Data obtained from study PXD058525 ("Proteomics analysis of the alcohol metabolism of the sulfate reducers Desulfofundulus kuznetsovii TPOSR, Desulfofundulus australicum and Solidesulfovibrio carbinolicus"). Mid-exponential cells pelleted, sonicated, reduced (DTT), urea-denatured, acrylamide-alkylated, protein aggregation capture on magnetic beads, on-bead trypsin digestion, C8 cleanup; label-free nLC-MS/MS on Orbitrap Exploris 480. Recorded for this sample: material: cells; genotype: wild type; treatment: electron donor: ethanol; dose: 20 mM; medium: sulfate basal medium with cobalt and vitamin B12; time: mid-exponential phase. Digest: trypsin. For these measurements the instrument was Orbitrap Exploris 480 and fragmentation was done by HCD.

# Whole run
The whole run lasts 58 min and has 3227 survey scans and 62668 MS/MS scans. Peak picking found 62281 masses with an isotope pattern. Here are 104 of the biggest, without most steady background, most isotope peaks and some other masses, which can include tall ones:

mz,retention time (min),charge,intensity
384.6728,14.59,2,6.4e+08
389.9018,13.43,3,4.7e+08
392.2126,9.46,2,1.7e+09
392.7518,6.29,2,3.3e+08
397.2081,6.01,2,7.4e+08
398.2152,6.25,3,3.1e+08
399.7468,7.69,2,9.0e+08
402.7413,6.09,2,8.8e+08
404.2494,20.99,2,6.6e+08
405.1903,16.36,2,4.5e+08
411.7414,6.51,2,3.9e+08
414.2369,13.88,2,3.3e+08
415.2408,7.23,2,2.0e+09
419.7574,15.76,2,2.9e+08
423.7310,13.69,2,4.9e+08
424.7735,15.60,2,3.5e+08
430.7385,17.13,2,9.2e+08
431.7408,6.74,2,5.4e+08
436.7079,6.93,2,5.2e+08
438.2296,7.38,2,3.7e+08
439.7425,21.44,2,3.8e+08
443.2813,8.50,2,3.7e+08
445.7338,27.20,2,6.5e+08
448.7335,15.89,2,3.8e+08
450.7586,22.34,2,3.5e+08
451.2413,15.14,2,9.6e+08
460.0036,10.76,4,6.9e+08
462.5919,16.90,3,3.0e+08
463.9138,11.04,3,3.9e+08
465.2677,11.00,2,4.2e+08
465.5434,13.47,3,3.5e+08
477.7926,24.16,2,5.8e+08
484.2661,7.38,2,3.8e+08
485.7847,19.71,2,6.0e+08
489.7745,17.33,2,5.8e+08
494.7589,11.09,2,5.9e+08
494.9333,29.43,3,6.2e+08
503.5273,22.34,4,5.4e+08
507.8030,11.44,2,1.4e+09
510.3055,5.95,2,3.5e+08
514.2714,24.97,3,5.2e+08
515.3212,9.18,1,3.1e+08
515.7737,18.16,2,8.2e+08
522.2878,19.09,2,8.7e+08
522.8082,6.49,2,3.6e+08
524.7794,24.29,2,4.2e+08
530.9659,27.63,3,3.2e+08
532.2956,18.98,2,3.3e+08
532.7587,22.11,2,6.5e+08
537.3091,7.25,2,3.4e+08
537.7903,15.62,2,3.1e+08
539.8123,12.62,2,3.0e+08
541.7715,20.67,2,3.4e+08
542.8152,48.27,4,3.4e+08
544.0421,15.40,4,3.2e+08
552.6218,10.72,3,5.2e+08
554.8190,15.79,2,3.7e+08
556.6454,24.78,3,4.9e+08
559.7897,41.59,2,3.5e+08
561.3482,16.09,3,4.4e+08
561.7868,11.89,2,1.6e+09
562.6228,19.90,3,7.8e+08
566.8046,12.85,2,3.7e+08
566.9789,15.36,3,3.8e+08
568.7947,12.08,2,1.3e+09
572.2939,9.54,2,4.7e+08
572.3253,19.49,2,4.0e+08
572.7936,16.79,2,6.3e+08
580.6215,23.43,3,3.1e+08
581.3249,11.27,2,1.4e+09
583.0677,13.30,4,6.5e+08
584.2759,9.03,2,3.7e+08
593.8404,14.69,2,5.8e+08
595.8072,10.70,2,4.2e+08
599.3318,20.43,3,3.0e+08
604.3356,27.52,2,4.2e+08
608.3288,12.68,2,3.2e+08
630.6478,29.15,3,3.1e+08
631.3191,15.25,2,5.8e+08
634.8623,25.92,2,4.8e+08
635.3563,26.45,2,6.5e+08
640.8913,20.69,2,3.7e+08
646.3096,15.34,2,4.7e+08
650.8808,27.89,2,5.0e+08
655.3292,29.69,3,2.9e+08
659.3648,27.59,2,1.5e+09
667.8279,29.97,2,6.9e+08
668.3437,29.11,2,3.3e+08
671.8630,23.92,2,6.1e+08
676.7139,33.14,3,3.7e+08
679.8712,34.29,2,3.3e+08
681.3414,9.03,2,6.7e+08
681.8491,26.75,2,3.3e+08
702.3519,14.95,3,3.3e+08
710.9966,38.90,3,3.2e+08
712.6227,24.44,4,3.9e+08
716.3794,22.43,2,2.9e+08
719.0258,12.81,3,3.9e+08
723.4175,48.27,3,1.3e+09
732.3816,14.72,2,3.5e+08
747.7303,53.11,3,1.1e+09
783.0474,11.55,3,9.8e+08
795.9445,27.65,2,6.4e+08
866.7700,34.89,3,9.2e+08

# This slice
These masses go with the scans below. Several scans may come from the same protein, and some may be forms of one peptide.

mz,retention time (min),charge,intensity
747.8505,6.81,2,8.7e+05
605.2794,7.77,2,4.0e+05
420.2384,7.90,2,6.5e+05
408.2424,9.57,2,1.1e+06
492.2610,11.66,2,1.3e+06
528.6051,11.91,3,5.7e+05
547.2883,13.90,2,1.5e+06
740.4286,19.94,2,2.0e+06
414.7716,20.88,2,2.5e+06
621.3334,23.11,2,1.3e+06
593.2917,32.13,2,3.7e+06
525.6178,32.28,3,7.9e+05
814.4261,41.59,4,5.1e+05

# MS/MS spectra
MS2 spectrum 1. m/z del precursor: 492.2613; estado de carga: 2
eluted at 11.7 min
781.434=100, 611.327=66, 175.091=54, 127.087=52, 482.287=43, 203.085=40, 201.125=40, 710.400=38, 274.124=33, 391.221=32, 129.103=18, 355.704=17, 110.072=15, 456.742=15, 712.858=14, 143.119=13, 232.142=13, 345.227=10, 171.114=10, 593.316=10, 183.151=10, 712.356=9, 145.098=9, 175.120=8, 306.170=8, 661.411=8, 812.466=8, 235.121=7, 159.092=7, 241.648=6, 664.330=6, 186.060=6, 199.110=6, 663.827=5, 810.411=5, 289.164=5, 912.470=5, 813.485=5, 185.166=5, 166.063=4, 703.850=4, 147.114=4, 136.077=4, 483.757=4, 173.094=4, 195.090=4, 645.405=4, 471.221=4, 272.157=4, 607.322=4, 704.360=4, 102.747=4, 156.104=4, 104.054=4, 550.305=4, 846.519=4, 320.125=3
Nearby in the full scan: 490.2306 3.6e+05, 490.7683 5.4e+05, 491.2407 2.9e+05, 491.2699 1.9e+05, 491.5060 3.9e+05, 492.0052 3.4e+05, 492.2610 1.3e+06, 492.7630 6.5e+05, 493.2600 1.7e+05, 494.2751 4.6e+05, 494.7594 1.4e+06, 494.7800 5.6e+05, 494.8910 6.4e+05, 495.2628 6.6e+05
Top hit: AMAVEHLGR
Certainty: 99%
Source protein: Acid--CoA ligase (C3Y92_14030, A0A4P6HQ68, Solidesulfovibrio carbinolicus)
Fragment annotation:
781.434=100 y7, 611.327=66 y5, 175.091=54 a2, 127.087=52 unassigned, 482.287=43 y4, 203.085=40 b2, 201.125=40 unassigned, 710.400=38 y6, 274.124=33 b3, 391.221=32 y7++, 129.103=18 unassigned, 355.704=17 y6++, 110.072=15 Imm-H, 456.742=15 y8++, 712.858=14 unassigned, 143.119=13 internal AV-CO, 232.142=13 y2, 345.227=10 y3, 171.114=10 internal AV, 593.316=10 y5-H2O, 183.151=10 unassigned, 712.356=9 unassigned, 145.098=9 unassigned, 175.120=8 y1, 306.170=8 y5++, 661.411=8 unassigned, 812.466=8 unassigned, 235.121=7 unassigned, 159.092=7 unassigned, 241.648=6 y4++, 664.330=6 unassigned, 186.060=6 unassigned, 199.110=6 unassigned, 663.827=5 unassigned, 810.411=5 unassigned, 289.164=5 unassigned, 912.470=5 y8, 813.485=5 unassigned, 185.166=5 unassigned, 166.063=4 unassigned, 703.850=4 unassigned, 147.114=4 unassigned, 136.077=4 unassigned, 483.757=4 unassigned, 173.094=4 unassigned, 195.090=4 unassigned, 645.405=4 unassigned, 471.221=4 unassigned, 272.157=4 unassigned, 607.322=4 unassigned, 704.360=4 unassigned, 102.747=4 unassigned, 156.104=4 unassigned, 104.054=4 Imm-M, 550.305=4 unassigned, 846.519=4 unassigned, 320.125=3 unassigned

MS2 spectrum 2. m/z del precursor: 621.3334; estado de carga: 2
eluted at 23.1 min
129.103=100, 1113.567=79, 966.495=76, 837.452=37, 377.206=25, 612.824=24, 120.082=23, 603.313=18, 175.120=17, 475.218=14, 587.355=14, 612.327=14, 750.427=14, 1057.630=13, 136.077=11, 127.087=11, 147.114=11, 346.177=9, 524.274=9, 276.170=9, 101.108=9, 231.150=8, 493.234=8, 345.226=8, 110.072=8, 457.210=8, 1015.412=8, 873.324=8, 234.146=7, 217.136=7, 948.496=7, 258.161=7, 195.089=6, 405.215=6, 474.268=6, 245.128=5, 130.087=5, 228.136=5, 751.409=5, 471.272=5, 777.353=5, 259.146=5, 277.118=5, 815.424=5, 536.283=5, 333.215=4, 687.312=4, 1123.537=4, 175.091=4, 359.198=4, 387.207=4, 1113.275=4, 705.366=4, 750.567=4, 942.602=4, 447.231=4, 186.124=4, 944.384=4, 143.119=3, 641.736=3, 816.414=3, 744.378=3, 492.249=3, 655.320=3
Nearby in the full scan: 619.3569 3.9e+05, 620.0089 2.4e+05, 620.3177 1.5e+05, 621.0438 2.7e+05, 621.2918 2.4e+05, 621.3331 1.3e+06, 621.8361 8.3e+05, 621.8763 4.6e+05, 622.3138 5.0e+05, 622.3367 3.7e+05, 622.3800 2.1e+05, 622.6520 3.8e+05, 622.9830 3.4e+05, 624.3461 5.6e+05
Top hit: KFESYLEAVR
Certainty: 99%
Source protein: DNA2/NAM7 helicase-like C-terminal domain-containing protein (C3Y92_02300, A0A4P6HID2, Solidesulfovibrio carbinolicus)
Fragment annotation:
129.103=100 unassigned, 1113.567=79 y9, 966.495=76 y8, 837.452=37 y7, 377.206=25 unassigned, 612.824=24 precursor-NH3++, 120.082=23 Imm-F, 603.313=18 unassigned, 175.120=17 y1, 475.218=14 b4-NH3, 587.355=14 y5, 612.327=14 precursor-H2O++, 750.427=14 y6, 1057.630=13 unassigned, 136.077=11 Imm-Y, 127.087=11 unassigned, 147.114=11 unassigned, 346.177=9 unassigned, 524.274=9 unassigned, 276.170=9 b2, 101.108=9 a1, 231.150=8 unassigned, 493.234=8 internal ESYL, 345.226=8 y3, 110.072=8 unassigned, 457.210=8 unassigned, 1015.412=8 unassigned, 873.324=8 unassigned, 234.146=7 unassigned, 217.136=7 unassigned, 948.496=7 unassigned, 258.161=7 b2-H2O, 195.089=6 unassigned, 405.215=6 b3, 474.268=6 y4, 245.128=5 unassigned, 130.087=5 unassigned, 228.136=5 unassigned, 751.409=5 unassigned, 471.272=5 unassigned, 777.353=5 unassigned, 259.146=5 b2-NH3, 277.118=5 internal FE, 815.424=5 unassigned, 536.283=5 unassigned, 333.215=4 unassigned, 687.312=4 unassigned, 1123.537=4 unassigned, 175.091=4 unassigned, 359.198=4 unassigned, 387.207=4 b3-H2O, 1113.275=4 unassigned, 705.366=4 unassigned, 750.567=4 unassigned, 942.602=4 unassigned, 447.231=4 unassigned, 186.124=4 unassigned, 944.384=4 unassigned, 143.119=3 unassigned, 641.736=3 unassigned, 816.414=3 unassigned, 744.378=3 unassigned, 492.249=3 b4, 655.320=3 b5

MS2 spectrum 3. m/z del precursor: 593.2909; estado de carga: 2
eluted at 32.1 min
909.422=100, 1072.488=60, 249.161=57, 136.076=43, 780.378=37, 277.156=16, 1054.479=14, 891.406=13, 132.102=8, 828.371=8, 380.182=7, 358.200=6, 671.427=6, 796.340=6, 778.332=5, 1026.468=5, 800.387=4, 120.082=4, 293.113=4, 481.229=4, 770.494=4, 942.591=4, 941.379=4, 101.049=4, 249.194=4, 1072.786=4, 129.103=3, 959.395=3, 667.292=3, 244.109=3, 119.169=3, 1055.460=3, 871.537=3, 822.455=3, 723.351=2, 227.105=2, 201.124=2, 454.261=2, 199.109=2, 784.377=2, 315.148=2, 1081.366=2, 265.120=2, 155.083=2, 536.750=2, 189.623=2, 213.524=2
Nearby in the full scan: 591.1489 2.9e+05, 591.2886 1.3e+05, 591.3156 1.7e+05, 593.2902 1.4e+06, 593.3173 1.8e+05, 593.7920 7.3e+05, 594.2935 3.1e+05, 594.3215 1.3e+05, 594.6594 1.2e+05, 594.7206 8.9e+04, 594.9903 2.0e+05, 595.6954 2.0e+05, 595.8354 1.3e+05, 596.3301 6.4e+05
Top hit: unidentified

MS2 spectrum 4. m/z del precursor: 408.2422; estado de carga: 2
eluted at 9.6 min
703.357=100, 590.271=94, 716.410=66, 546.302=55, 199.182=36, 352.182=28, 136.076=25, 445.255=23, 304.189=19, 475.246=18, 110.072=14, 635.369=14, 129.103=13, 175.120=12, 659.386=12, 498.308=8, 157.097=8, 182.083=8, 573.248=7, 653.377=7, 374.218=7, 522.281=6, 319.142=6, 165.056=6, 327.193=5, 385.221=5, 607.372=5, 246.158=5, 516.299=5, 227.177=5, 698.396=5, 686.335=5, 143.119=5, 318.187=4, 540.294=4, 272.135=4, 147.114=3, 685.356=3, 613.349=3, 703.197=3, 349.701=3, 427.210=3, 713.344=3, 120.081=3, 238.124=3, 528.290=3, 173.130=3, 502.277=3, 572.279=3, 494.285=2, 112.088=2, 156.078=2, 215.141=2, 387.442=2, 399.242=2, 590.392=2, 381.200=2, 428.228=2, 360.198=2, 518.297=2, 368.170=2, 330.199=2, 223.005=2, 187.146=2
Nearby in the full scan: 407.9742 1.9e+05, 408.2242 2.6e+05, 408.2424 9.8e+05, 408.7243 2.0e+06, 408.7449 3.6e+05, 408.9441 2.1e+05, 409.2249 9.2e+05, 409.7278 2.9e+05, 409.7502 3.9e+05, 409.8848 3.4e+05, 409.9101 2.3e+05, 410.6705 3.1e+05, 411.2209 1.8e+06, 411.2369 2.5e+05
Top hit: VGLTAQAR
Certainty: 99%
Source protein: Macrolide ABC transporter ATP-binding protein (C3Y92_12570, A0A4P6HN13, Solidesulfovibrio carbinolicus)
Fragment annotation:
703.357=100 unassigned, 590.271=94 unassigned, 716.410=66 y7, 546.302=55 y5, 199.182=36 unassigned, 352.182=28 unassigned, 136.076=25 unassigned, 445.255=23 y4, 304.189=19 unassigned, 475.246=18 unassigned, 110.072=14 unassigned, 635.369=14 unassigned, 129.103=13 a2, 175.120=12 y1, 659.386=12 y6, 498.308=8 unassigned, 157.097=8 b2, 182.083=8 unassigned, 573.248=7 unassigned, 653.377=7 unassigned, 374.218=7 y3, 522.281=6 unassigned, 319.142=6 unassigned, 165.056=6 unassigned, 327.193=5 unassigned, 385.221=5 unassigned, 607.372=5 unassigned, 246.158=5 y2, 516.299=5 unassigned, 227.177=5 unassigned, 698.396=5 y7-H2O, 686.335=5 unassigned, 143.119=5 unassigned, 318.187=4 unassigned, 540.294=4 unassigned, 272.135=4 unassigned, 147.114=3 unassigned, 685.356=3 unassigned, 613.349=3 unassigned, 703.197=3 unassigned, 349.701=3 y7-H2O++, 427.210=3 unassigned, 713.344=3 unassigned, 120.081=3 unassigned, 238.124=3 unassigned, 528.290=3 y5-H2O, 173.130=3 unassigned, 502.277=3 unassigned, 572.279=3 unassigned, 494.285=2 unassigned, 112.088=2 Imm-R-NH3, 156.078=2 unassigned, 215.141=2 unassigned, 387.442=2 unassigned, 399.242=2 precursor-H2O++, 590.392=2 unassigned, 381.200=2 unassigned, 428.228=2 y4-NH3, 360.198=2 unassigned, 518.297=2 unassigned, 368.170=2 unassigned, 330.199=2 y6++, 223.005=2 unassigned, 187.146=2 unassigned

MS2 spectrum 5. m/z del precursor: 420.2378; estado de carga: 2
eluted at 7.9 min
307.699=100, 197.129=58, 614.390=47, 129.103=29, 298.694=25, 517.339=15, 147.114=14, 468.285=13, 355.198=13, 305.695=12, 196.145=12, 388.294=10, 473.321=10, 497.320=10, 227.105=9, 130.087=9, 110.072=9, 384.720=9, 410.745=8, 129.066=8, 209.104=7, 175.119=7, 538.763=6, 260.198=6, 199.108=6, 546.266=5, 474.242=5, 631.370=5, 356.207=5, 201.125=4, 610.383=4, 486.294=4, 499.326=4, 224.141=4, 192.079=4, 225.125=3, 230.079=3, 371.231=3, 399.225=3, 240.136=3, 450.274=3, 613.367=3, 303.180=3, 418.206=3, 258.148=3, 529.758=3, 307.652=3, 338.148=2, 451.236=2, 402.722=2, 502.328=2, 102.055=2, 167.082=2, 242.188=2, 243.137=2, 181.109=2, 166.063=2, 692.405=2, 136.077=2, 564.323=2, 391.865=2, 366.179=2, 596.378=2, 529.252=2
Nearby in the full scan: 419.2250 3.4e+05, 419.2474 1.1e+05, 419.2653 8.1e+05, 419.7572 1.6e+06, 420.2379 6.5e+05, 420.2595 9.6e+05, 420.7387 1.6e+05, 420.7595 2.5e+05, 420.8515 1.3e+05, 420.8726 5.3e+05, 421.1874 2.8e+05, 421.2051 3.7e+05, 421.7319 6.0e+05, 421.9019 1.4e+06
Top hit: AHELLEK
Certainty: 90%
Source protein: Macrolide ABC transporter ATP-binding protein (C3Y92_12570, A0A4P6HN13, Solidesulfovibrio carbinolicus)
Fragment annotation:
307.699=100 unassigned, 197.129=58 unassigned, 614.390=47 unassigned, 129.103=29 y1-H2O, 298.694=25 unassigned, 517.339=15 unassigned, 147.114=14 y1, 468.285=13 unassigned, 355.198=13 unassigned, 305.695=12 unassigned, 196.145=12 unassigned, 388.294=10 unassigned, 473.321=10 unassigned, 497.320=10 unassigned, 227.105=9 unassigned, 130.087=9 y1-NH3, 110.072=9 Imm-H, 384.720=9 y6++, 410.745=8 unassigned, 129.066=8 unassigned, 209.104=7 b2, 175.119=7 unassigned, 538.763=6 unassigned, 260.198=6 unassigned, 199.108=6 unassigned, 546.266=5 unassigned, 474.242=5 unassigned, 631.370=5 y5, 356.207=5 unassigned, 201.125=4 unassigned, 610.383=4 unassigned, 486.294=4 unassigned, 499.326=4 unassigned, 224.141=4 unassigned, 192.079=4 unassigned, 225.125=3 unassigned, 230.079=3 unassigned, 371.231=3 y3-H2O, 399.225=3 unassigned, 240.136=3 unassigned, 450.274=3 unassigned, 613.367=3 y5-H2O, 303.180=3 unassigned, 418.206=3 unassigned, 258.148=3 y2-H2O, 529.758=3 unassigned, 307.652=3 unassigned, 338.148=2 b3, 451.236=2 b4, 402.722=2 unassigned, 502.328=2 y4, 102.055=2 Imm-E, 167.082=2 unassigned, 242.188=2 unassigned, 243.137=2 unassigned, 181.109=2 a2, 166.063=2 unassigned, 692.405=2 unassigned, 136.077=2 unassigned, 564.323=2 b5, 391.865=2 unassigned, 366.179=2 unassigned, 596.378=2 unassigned, 529.252=2 unassigned

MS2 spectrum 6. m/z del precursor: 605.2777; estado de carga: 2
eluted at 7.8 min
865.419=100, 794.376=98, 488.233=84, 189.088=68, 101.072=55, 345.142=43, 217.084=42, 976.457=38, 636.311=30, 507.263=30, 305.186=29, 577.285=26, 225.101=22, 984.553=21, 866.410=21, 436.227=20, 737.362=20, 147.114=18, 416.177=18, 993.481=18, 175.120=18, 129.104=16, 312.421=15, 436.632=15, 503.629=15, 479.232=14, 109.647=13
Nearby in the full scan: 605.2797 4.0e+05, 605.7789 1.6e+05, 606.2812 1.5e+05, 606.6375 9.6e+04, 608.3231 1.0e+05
Top hit: SEQAGTEAMSAK
Certainty: 99%
Source protein: DNA2/NAM7 helicase-like C-terminal domain-containing protein (C3Y92_02300, A0A4P6HID2, Solidesulfovibrio carbinolicus)
Fragment annotation:
865.419=100 y9, 794.376=98 y8, 488.233=84 y10-H2O++, 189.088=68 a2, 101.072=55 Imm-Q, 345.142=43 b3, 217.084=42 b2, 976.457=38 y10-NH3, 636.311=30 y6, 507.263=30 y5, 305.186=29 y3, 577.285=26 unassigned, 225.101=22 unassigned, 984.553=21 unassigned, 866.410=21 unassigned, 436.227=20 y4, 737.362=20 y7, 147.114=18 y1, 416.177=18 b4, 993.481=18 y10, 175.120=18 unassigned, 129.104=16 y1-H2O, 312.421=15 unassigned, 436.632=15 unassigned, 503.629=15 unassigned, 479.232=14 unassigned, 109.647=13 unassigned

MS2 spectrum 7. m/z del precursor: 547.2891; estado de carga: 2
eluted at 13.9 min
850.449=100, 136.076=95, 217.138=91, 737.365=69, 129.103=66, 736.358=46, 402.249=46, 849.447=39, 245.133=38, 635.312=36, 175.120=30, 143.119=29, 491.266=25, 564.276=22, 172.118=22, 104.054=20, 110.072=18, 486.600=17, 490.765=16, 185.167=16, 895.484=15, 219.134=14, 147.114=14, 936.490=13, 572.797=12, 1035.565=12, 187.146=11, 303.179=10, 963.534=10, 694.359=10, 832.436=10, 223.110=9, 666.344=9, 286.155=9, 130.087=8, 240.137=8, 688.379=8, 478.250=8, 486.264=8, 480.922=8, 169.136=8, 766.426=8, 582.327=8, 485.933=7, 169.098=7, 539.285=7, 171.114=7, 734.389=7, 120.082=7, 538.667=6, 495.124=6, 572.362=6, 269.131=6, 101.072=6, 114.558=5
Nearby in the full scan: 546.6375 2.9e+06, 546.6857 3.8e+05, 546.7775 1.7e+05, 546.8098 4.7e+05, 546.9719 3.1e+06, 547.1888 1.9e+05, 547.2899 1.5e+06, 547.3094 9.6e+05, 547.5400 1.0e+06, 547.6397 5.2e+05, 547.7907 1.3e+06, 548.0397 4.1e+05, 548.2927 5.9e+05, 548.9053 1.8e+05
Top hit: MILTASSSQR
Certainty: 99%
Source protein: DUF304 domain-containing protein (C3Y92_09415, A0A4P6HQD0, Solidesulfovibrio carbinolicus)
Fragment annotation:
850.449=100 unassigned, 136.076=95 unassigned, 217.138=91 a2, 737.365=69 unassigned, 129.103=66 unassigned, 736.358=46 y7, 402.249=46 unassigned, 849.447=39 y8, 245.133=38 b2, 635.312=36 y6, 175.120=30 y1, 143.119=29 unassigned, 491.266=25 unassigned, 564.276=22 y5, 172.118=22 unassigned, 104.054=20 Imm-M, 110.072=18 unassigned, 486.600=17 unassigned, 490.765=16 unassigned, 185.167=16 unassigned, 895.484=15 unassigned, 219.134=14 unassigned, 147.114=14 unassigned, 936.490=13 unassigned, 572.797=12 unassigned, 1035.565=12 unassigned, 187.146=11 unassigned, 303.179=10 y2, 963.534=10 unassigned, 694.359=10 unassigned, 832.436=10 unassigned, 223.110=9 unassigned, 666.344=9 unassigned, 286.155=9 y2-NH3, 130.087=8 unassigned, 240.137=8 unassigned, 688.379=8 unassigned, 478.250=8 unassigned, 486.264=8 unassigned, 480.922=8 unassigned, 169.136=8 unassigned, 766.426=8 unassigned, 582.327=8 unassigned, 485.933=7 unassigned, 169.098=7 unassigned, 539.285=7 unassigned, 171.114=7 unassigned, 734.389=7 unassigned, 120.082=7 unassigned, 538.667=6 unassigned, 495.124=6 unassigned, 572.362=6 unassigned, 269.131=6 unassigned, 101.072=6 Imm-Q, 114.558=5 unassigned

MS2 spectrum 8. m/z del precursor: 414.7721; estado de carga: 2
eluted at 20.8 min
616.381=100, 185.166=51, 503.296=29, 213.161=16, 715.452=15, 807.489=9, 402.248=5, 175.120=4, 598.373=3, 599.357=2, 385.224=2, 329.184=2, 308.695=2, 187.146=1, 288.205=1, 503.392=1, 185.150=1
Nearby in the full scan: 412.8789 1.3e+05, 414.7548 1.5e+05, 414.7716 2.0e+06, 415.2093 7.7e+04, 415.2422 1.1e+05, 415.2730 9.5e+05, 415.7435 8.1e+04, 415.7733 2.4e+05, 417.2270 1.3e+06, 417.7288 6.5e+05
Top hit: LVITNLR
Certainty: 99%
Source protein: DUF304 domain-containing protein (C3Y92_09415, A0A4P6HQD0, Solidesulfovibrio carbinolicus)
Fragment annotation:
616.381=100 y5, 185.166=51 a2, 503.296=29 y4, 213.161=16 b2, 715.452=15 y6, 807.489=9 unassigned, 402.248=5 y3, 175.120=4 y1, 598.373=3 y5-H2O, 599.357=2 y5-NH3, 385.224=2 y3-NH3, 329.184=2 internal ITN, 308.695=2 y5++, 187.146=1 unassigned, 288.205=1 y2, 503.392=1 unassigned, 185.150=1 unassigned

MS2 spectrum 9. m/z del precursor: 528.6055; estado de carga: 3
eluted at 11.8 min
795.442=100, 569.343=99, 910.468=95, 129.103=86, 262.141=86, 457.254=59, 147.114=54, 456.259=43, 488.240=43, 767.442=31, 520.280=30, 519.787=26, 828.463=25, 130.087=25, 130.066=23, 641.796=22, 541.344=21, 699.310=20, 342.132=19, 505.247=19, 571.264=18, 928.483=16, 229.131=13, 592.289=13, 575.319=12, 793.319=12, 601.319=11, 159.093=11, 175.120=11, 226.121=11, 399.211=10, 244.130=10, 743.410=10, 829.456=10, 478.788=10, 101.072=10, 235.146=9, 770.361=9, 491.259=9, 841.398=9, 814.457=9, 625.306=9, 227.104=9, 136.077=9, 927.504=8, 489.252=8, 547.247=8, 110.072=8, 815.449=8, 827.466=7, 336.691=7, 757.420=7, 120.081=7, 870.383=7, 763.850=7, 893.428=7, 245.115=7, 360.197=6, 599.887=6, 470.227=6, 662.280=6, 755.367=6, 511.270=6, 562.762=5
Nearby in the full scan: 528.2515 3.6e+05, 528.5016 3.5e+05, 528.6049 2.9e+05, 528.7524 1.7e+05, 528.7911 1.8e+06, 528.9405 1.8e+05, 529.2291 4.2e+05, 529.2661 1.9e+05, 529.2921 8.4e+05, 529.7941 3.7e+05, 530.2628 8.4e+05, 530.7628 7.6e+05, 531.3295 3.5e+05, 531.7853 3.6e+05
Top hit: KLFADPAAAQGDHSR
Certainty: 90%
Source protein: Acid--CoA ligase (C3Y92_14030, A0A4P6HQ68, Solidesulfovibrio carbinolicus)
Fragment annotation:
795.442=100 unassigned, 569.343=99 unassigned, 910.468=95 unassigned, 129.103=86 unassigned, 262.141=86 unassigned, 457.254=59 unassigned, 147.114=54 unassigned, 456.259=43 unassigned, 488.240=43 unassigned, 767.442=31 unassigned, 520.280=30 unassigned, 519.787=26 unassigned, 828.463=25 unassigned, 130.087=25 unassigned, 130.066=23 unassigned, 641.796=22 unassigned, 541.344=21 unassigned, 699.310=20 y6, 342.132=19 unassigned, 505.247=19 y10++, 571.264=18 y5, 928.483=16 unassigned, 229.131=13 unassigned, 592.289=13 unassigned, 575.319=12 b5, 793.319=12 unassigned, 601.319=11 unassigned, 159.093=11 unassigned, 175.120=11 y1, 226.121=11 unassigned, 399.211=10 y3, 244.130=10 unassigned, 743.410=10 b7, 829.456=10 unassigned, 478.788=10 unassigned, 101.072=10 Imm-Q, 235.146=9 unassigned, 770.361=9 y7, 491.259=9 unassigned, 841.398=9 y8, 814.457=9 b8, 625.306=9 unassigned, 227.104=9 unassigned, 136.077=9 unassigned, 927.504=8 unassigned, 489.252=8 unassigned, 547.247=8 unassigned, 110.072=8 Imm-H, 815.449=8 unassigned, 827.466=7 unassigned, 336.691=7 b6++, 757.420=7 unassigned, 120.081=7 Imm-F, 870.383=7 unassigned, 763.850=7 unassigned, 893.428=7 unassigned, 245.115=7 unassigned, 360.197=6 unassigned, 599.887=6 unassigned, 470.227=6 unassigned, 662.280=6 unassigned, 755.367=6 unassigned, 511.270=6 unassigned, 562.762=5 y11++

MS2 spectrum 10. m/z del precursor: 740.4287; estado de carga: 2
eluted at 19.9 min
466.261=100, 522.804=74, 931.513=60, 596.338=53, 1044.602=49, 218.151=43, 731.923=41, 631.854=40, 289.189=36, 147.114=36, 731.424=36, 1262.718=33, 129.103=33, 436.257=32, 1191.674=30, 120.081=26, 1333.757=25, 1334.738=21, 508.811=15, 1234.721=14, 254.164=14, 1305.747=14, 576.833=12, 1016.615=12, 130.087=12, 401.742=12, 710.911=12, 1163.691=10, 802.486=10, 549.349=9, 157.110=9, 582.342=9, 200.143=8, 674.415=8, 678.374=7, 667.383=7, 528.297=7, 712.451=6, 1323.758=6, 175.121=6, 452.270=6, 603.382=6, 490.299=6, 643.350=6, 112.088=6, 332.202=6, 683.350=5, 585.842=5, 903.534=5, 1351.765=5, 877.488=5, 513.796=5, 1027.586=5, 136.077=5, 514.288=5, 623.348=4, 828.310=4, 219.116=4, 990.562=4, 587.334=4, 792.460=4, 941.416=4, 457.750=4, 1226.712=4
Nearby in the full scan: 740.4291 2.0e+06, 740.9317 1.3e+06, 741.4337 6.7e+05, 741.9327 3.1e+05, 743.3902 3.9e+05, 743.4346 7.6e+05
Top hit: RPHVLAQEIFAAK
Certainty: 99%
Source protein: DUF304 domain-containing protein (C3Y92_09415, A0A4P6HQD0, Solidesulfovibrio carbinolicus)
Fragment annotation:
466.261=100 b8++, 522.804=74 b9++, 931.513=60 b8, 596.338=53 b10++, 1044.602=49 b9, 218.151=43 y2, 731.923=41 precursor-NH3++, 631.854=40 b11++, 289.189=36 y3, 147.114=36 y1, 731.424=36 precursor-H2O++, 1262.718=33 b11, 129.103=33 y1-H2O, 436.257=32 y4, 1191.674=30 b10, 120.081=26 Imm-F, 1333.757=25 b12, 1334.738=21 unassigned, 508.811=15 unassigned, 1234.721=14 a11, 254.164=14 b2, 1305.747=14 y12-H2O, 576.833=12 unassigned, 1016.615=12 a9, 130.087=12 y1-NH3, 401.742=12 b7++, 710.911=12 unassigned, 1163.691=10 unassigned, 802.486=10 b7, 549.349=9 y5, 157.110=9 unassigned, 582.342=9 unassigned, 200.143=8 y2-H2O, 674.415=8 b6, 678.374=7 y6, 667.383=7 b12++, 528.297=7 unassigned, 712.451=6 unassigned, 1323.758=6 y12, 175.121=6 unassigned, 452.270=6 unassigned, 603.382=6 b5, 490.299=6 b4, 643.350=6 unassigned, 112.088=6 Imm-R-NH3, 332.202=6 unassigned, 683.350=5 unassigned, 585.842=5 unassigned, 903.534=5 unassigned, 1351.765=5 unassigned, 877.488=5 y8, 513.796=5 b9-H2O++, 1027.586=5 b9-NH3, 136.077=5 unassigned, 514.288=5 b9-NH3++, 623.348=4 b11-NH3++, 828.310=4 unassigned, 219.116=4 internal FA, 990.562=4 y9, 587.334=4 b10-H2O++, 792.460=4 unassigned, 941.416=4 unassigned, 457.750=4 b8-NH3++, 1226.712=4 y11

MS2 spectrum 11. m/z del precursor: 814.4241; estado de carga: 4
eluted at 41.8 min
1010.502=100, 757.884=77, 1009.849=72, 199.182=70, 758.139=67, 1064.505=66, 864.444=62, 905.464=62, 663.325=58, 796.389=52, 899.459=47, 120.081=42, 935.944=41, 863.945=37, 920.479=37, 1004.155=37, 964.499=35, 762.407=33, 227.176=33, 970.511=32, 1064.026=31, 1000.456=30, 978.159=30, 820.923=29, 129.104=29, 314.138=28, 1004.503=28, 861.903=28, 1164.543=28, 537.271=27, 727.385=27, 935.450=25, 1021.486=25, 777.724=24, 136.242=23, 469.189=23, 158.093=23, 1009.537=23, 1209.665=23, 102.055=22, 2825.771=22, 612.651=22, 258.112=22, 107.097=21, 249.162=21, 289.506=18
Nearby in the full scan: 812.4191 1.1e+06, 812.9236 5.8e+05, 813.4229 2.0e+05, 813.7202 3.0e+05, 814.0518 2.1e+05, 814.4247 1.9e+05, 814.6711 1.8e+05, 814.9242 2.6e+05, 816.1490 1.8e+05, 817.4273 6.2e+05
Top hit: ILPSEPAN(deam)HTGPLSLSGELDAALAHVGQMTAR
Certainty: 35%
Alternative assignments: ILPSEPANHTGPLSLSGELDAALAHVGQMTAR picked at isotope +1 (20%)
Source protein: DNA2/NAM7 helicase-like C-terminal domain-containing protein (C3Y92_02300, A0A4P6HID2, Solidesulfovibrio carbinolicus), if the peptide is right
Fragment annotation (best match):
1010.502=100 unassigned, 757.884=77 y30++++, 1009.849=72 unassigned, 199.182=70 a2, 758.139=67 y30++++ iso1, 1064.505=66 unassigned, 864.444=62 y17++ iso1, 905.464=62 unassigned, 663.325=58 y6, 796.389=52 unassigned, 899.459=47 y8, 120.081=42 unassigned, 935.944=41 unassigned, 863.945=37 y17++, 920.479=37 y18++, 1004.155=37 unassigned, 964.499=35 unassigned, 762.407=33 y7, 227.176=33 b2, 970.511=32 y9, 1064.026=31 unassigned, 1000.456=30 unassigned, 978.159=30 unassigned, 820.923=29 unassigned, 129.104=29 unassigned, 314.138=28 internal PSE, 1004.503=28 unassigned, 861.903=28 unassigned, 1164.543=28 unassigned, 537.271=27 unassigned, 727.385=27 y14++, 935.450=25 unassigned, 1021.486=25 unassigned, 777.724=24 unassigned, 136.242=23 unassigned, 469.189=23 unassigned, 158.093=23 y1-NH3, 1009.537=23 unassigned, 1209.665=23 unassigned, 102.055=22 Imm-E, 2825.771=22 unassigned, 612.651=22 unassigned, 258.112=22 internal DAA, 107.097=21 unassigned, 249.162=21 unassigned, 289.506=18 unassigned

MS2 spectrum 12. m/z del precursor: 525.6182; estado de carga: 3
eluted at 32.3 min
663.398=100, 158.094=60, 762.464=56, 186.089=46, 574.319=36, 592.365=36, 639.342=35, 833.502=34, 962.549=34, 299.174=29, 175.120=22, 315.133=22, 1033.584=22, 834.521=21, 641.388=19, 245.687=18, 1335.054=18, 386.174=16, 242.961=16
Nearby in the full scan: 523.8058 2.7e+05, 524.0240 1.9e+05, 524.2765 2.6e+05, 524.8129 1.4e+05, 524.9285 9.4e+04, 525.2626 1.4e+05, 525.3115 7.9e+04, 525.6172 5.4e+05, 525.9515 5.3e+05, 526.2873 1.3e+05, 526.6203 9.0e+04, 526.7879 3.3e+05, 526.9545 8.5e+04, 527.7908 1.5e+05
Top hit: NALENAEAVAAAFKR
Certainty: 99%
Source protein: DNA2/NAM7 helicase-like C-terminal domain-containing protein (C3Y92_02300, A0A4P6HID2, Solidesulfovibrio carbinolicus)
Fragment annotation:
663.398=100 y6, 158.094=60 a2, 762.464=56 y7, 186.089=46 b2, 574.319=36 y11++, 592.365=36 y5, 639.342=35 unassigned, 833.502=34 y8, 962.549=34 y9, 299.174=29 b3, 175.120=22 y1, 315.133=22 internal ENA, 1033.584=22 y10, 834.521=21 unassigned, 641.388=19 unassigned, 245.687=18 unassigned, 1335.054=18 unassigned, 386.174=16 unassigned, 242.961=16 unassigned

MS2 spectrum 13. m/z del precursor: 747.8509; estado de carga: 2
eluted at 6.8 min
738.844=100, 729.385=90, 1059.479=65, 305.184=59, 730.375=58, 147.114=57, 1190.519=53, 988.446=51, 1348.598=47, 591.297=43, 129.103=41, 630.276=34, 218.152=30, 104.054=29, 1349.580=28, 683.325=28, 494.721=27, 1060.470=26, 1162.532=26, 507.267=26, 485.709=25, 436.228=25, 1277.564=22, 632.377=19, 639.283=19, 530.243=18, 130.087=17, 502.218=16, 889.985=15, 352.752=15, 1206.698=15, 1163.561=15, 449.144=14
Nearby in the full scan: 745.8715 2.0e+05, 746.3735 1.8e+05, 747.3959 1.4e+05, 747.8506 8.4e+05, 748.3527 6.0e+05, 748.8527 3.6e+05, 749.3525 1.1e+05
Compared with scan 6, this peptide measures about 285.15 Da heavier. Recurring here: that scan's y1, y3, y4 and y5. Moved by the same mass: scan 6's b2 to 502.218 (b4 here), b3 to 630.276 (b5 here).
Top hit: ERSEQAGTEAMSAK
Certainty: 99%
Source protein: DNA2/NAM7 helicase-like C-terminal domain-containing protein (C3Y92_02300, A0A4P6HID2, Solidesulfovibrio carbinolicus)
Fragment annotation:
738.844=100 precursor-H2O++, 729.385=90 unassigned, 1059.479=65 b10, 305.184=59 y3, 730.375=58 unassigned, 147.114=57 y1, 1190.519=53 b11, 988.446=51 b9, 1348.598=47 b13, 591.297=43 unassigned, 129.103=41 y1-H2O, 630.276=34 b5, 218.152=30 y2, 104.054=29 Imm-M, 1349.580=28 unassigned, 683.325=28 y13++, 494.721=27 b9++, 1060.470=26 unassigned, 1162.532=26 a11, 507.267=26 y5, 485.709=25 b9-H2O++, 436.228=25 y4, 1277.564=22 b12, 632.377=19 unassigned, 639.283=19 b12++, 530.243=18 b10++, 130.087=17 y1-NH3, 502.218=16 b4, 889.985=15 unassigned, 352.752=15 unassigned, 1206.698=15 unassigned, 1163.561=15 unassigned, 449.144=14 unassigned

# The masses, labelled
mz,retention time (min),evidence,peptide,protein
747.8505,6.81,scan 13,ERSEQAGTEAMSAK,DNA2/NAM7 helicase-like C-terminal domain-containing protein (A0A4P6HID2)
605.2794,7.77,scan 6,SEQAGTEAMSAK,DNA2/NAM7 helicase-like C-terminal domain-containing protein (A0A4P6HID2)
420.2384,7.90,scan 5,AHELLEK,Macrolide ABC transporter ATP-binding protein (A0A4P6HN13)
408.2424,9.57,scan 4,VGLTAQAR,Macrolide ABC transporter ATP-binding protein (A0A4P6HN13)
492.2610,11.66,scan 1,AMAVEHLGR,Acid--CoA ligase (A0A4P6HQ68)
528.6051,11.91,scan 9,KLFADPAAAQGDHSR,Acid--CoA ligase (A0A4P6HQ68)
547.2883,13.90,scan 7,MILTASSSQR,DUF304 domain-containing protein (A0A4P6HQD0)
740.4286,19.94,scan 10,RPHVLAQEIFAAK,DUF304 domain-containing protein (A0A4P6HQD0)
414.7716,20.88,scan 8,LVITNLR,DUF304 domain-containing protein (A0A4P6HQD0)
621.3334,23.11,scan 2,KFESYLEAVR,DNA2/NAM7 helicase-like C-terminal domain-containing protein (A0A4P6HID2)
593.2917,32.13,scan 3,unknown,-
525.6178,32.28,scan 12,NALENAEAVAAAFKR,DNA2/NAM7 helicase-like C-terminal domain-containing protein (A0A4P6HID2)
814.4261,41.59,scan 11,ILPSEPAN(deam)HTGPLSLSGELDAALAHVGQMTAR (only a guess),"DNA2/NAM7 helicase-like C-terminal domain-containing protein (A0A4P6HID2), if the peptide is right"

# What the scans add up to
- Scans 1 and 9: 2 peptides of Acid--CoA ligase (C3Y92_14030, A0A4P6HQ68, Solidesulfovibrio carbinolicus). These scans cover residues 257-271 and 495-503 of its 508 residues.
- Scans 2, 6, 12 and 13: 4 peptides of DNA2/NAM7 helicase-like C-terminal domain-containing protein (C3Y92_02300, A0A4P6HID2, Solidesulfovibrio carbinolicus). These scans cover residues 504-518, 582-595 and 1117-1126 of its 1201 residues. Scan 11 may belong here too.
- Scans 4 and 5: 2 peptides of Macrolide ABC transporter ATP-binding protein (C3Y92_12570, A0A4P6HN13, Solidesulfovibrio carbinolicus). These scans cover residues 134-148 of its 234 residues.
- Scans 7, 8 and 10: 3 peptides of DUF304 domain-containing protein (C3Y92_09415, A0A4P6HQD0, Solidesulfovibrio carbinolicus). These scans cover residues 138-167 of its 167 residues.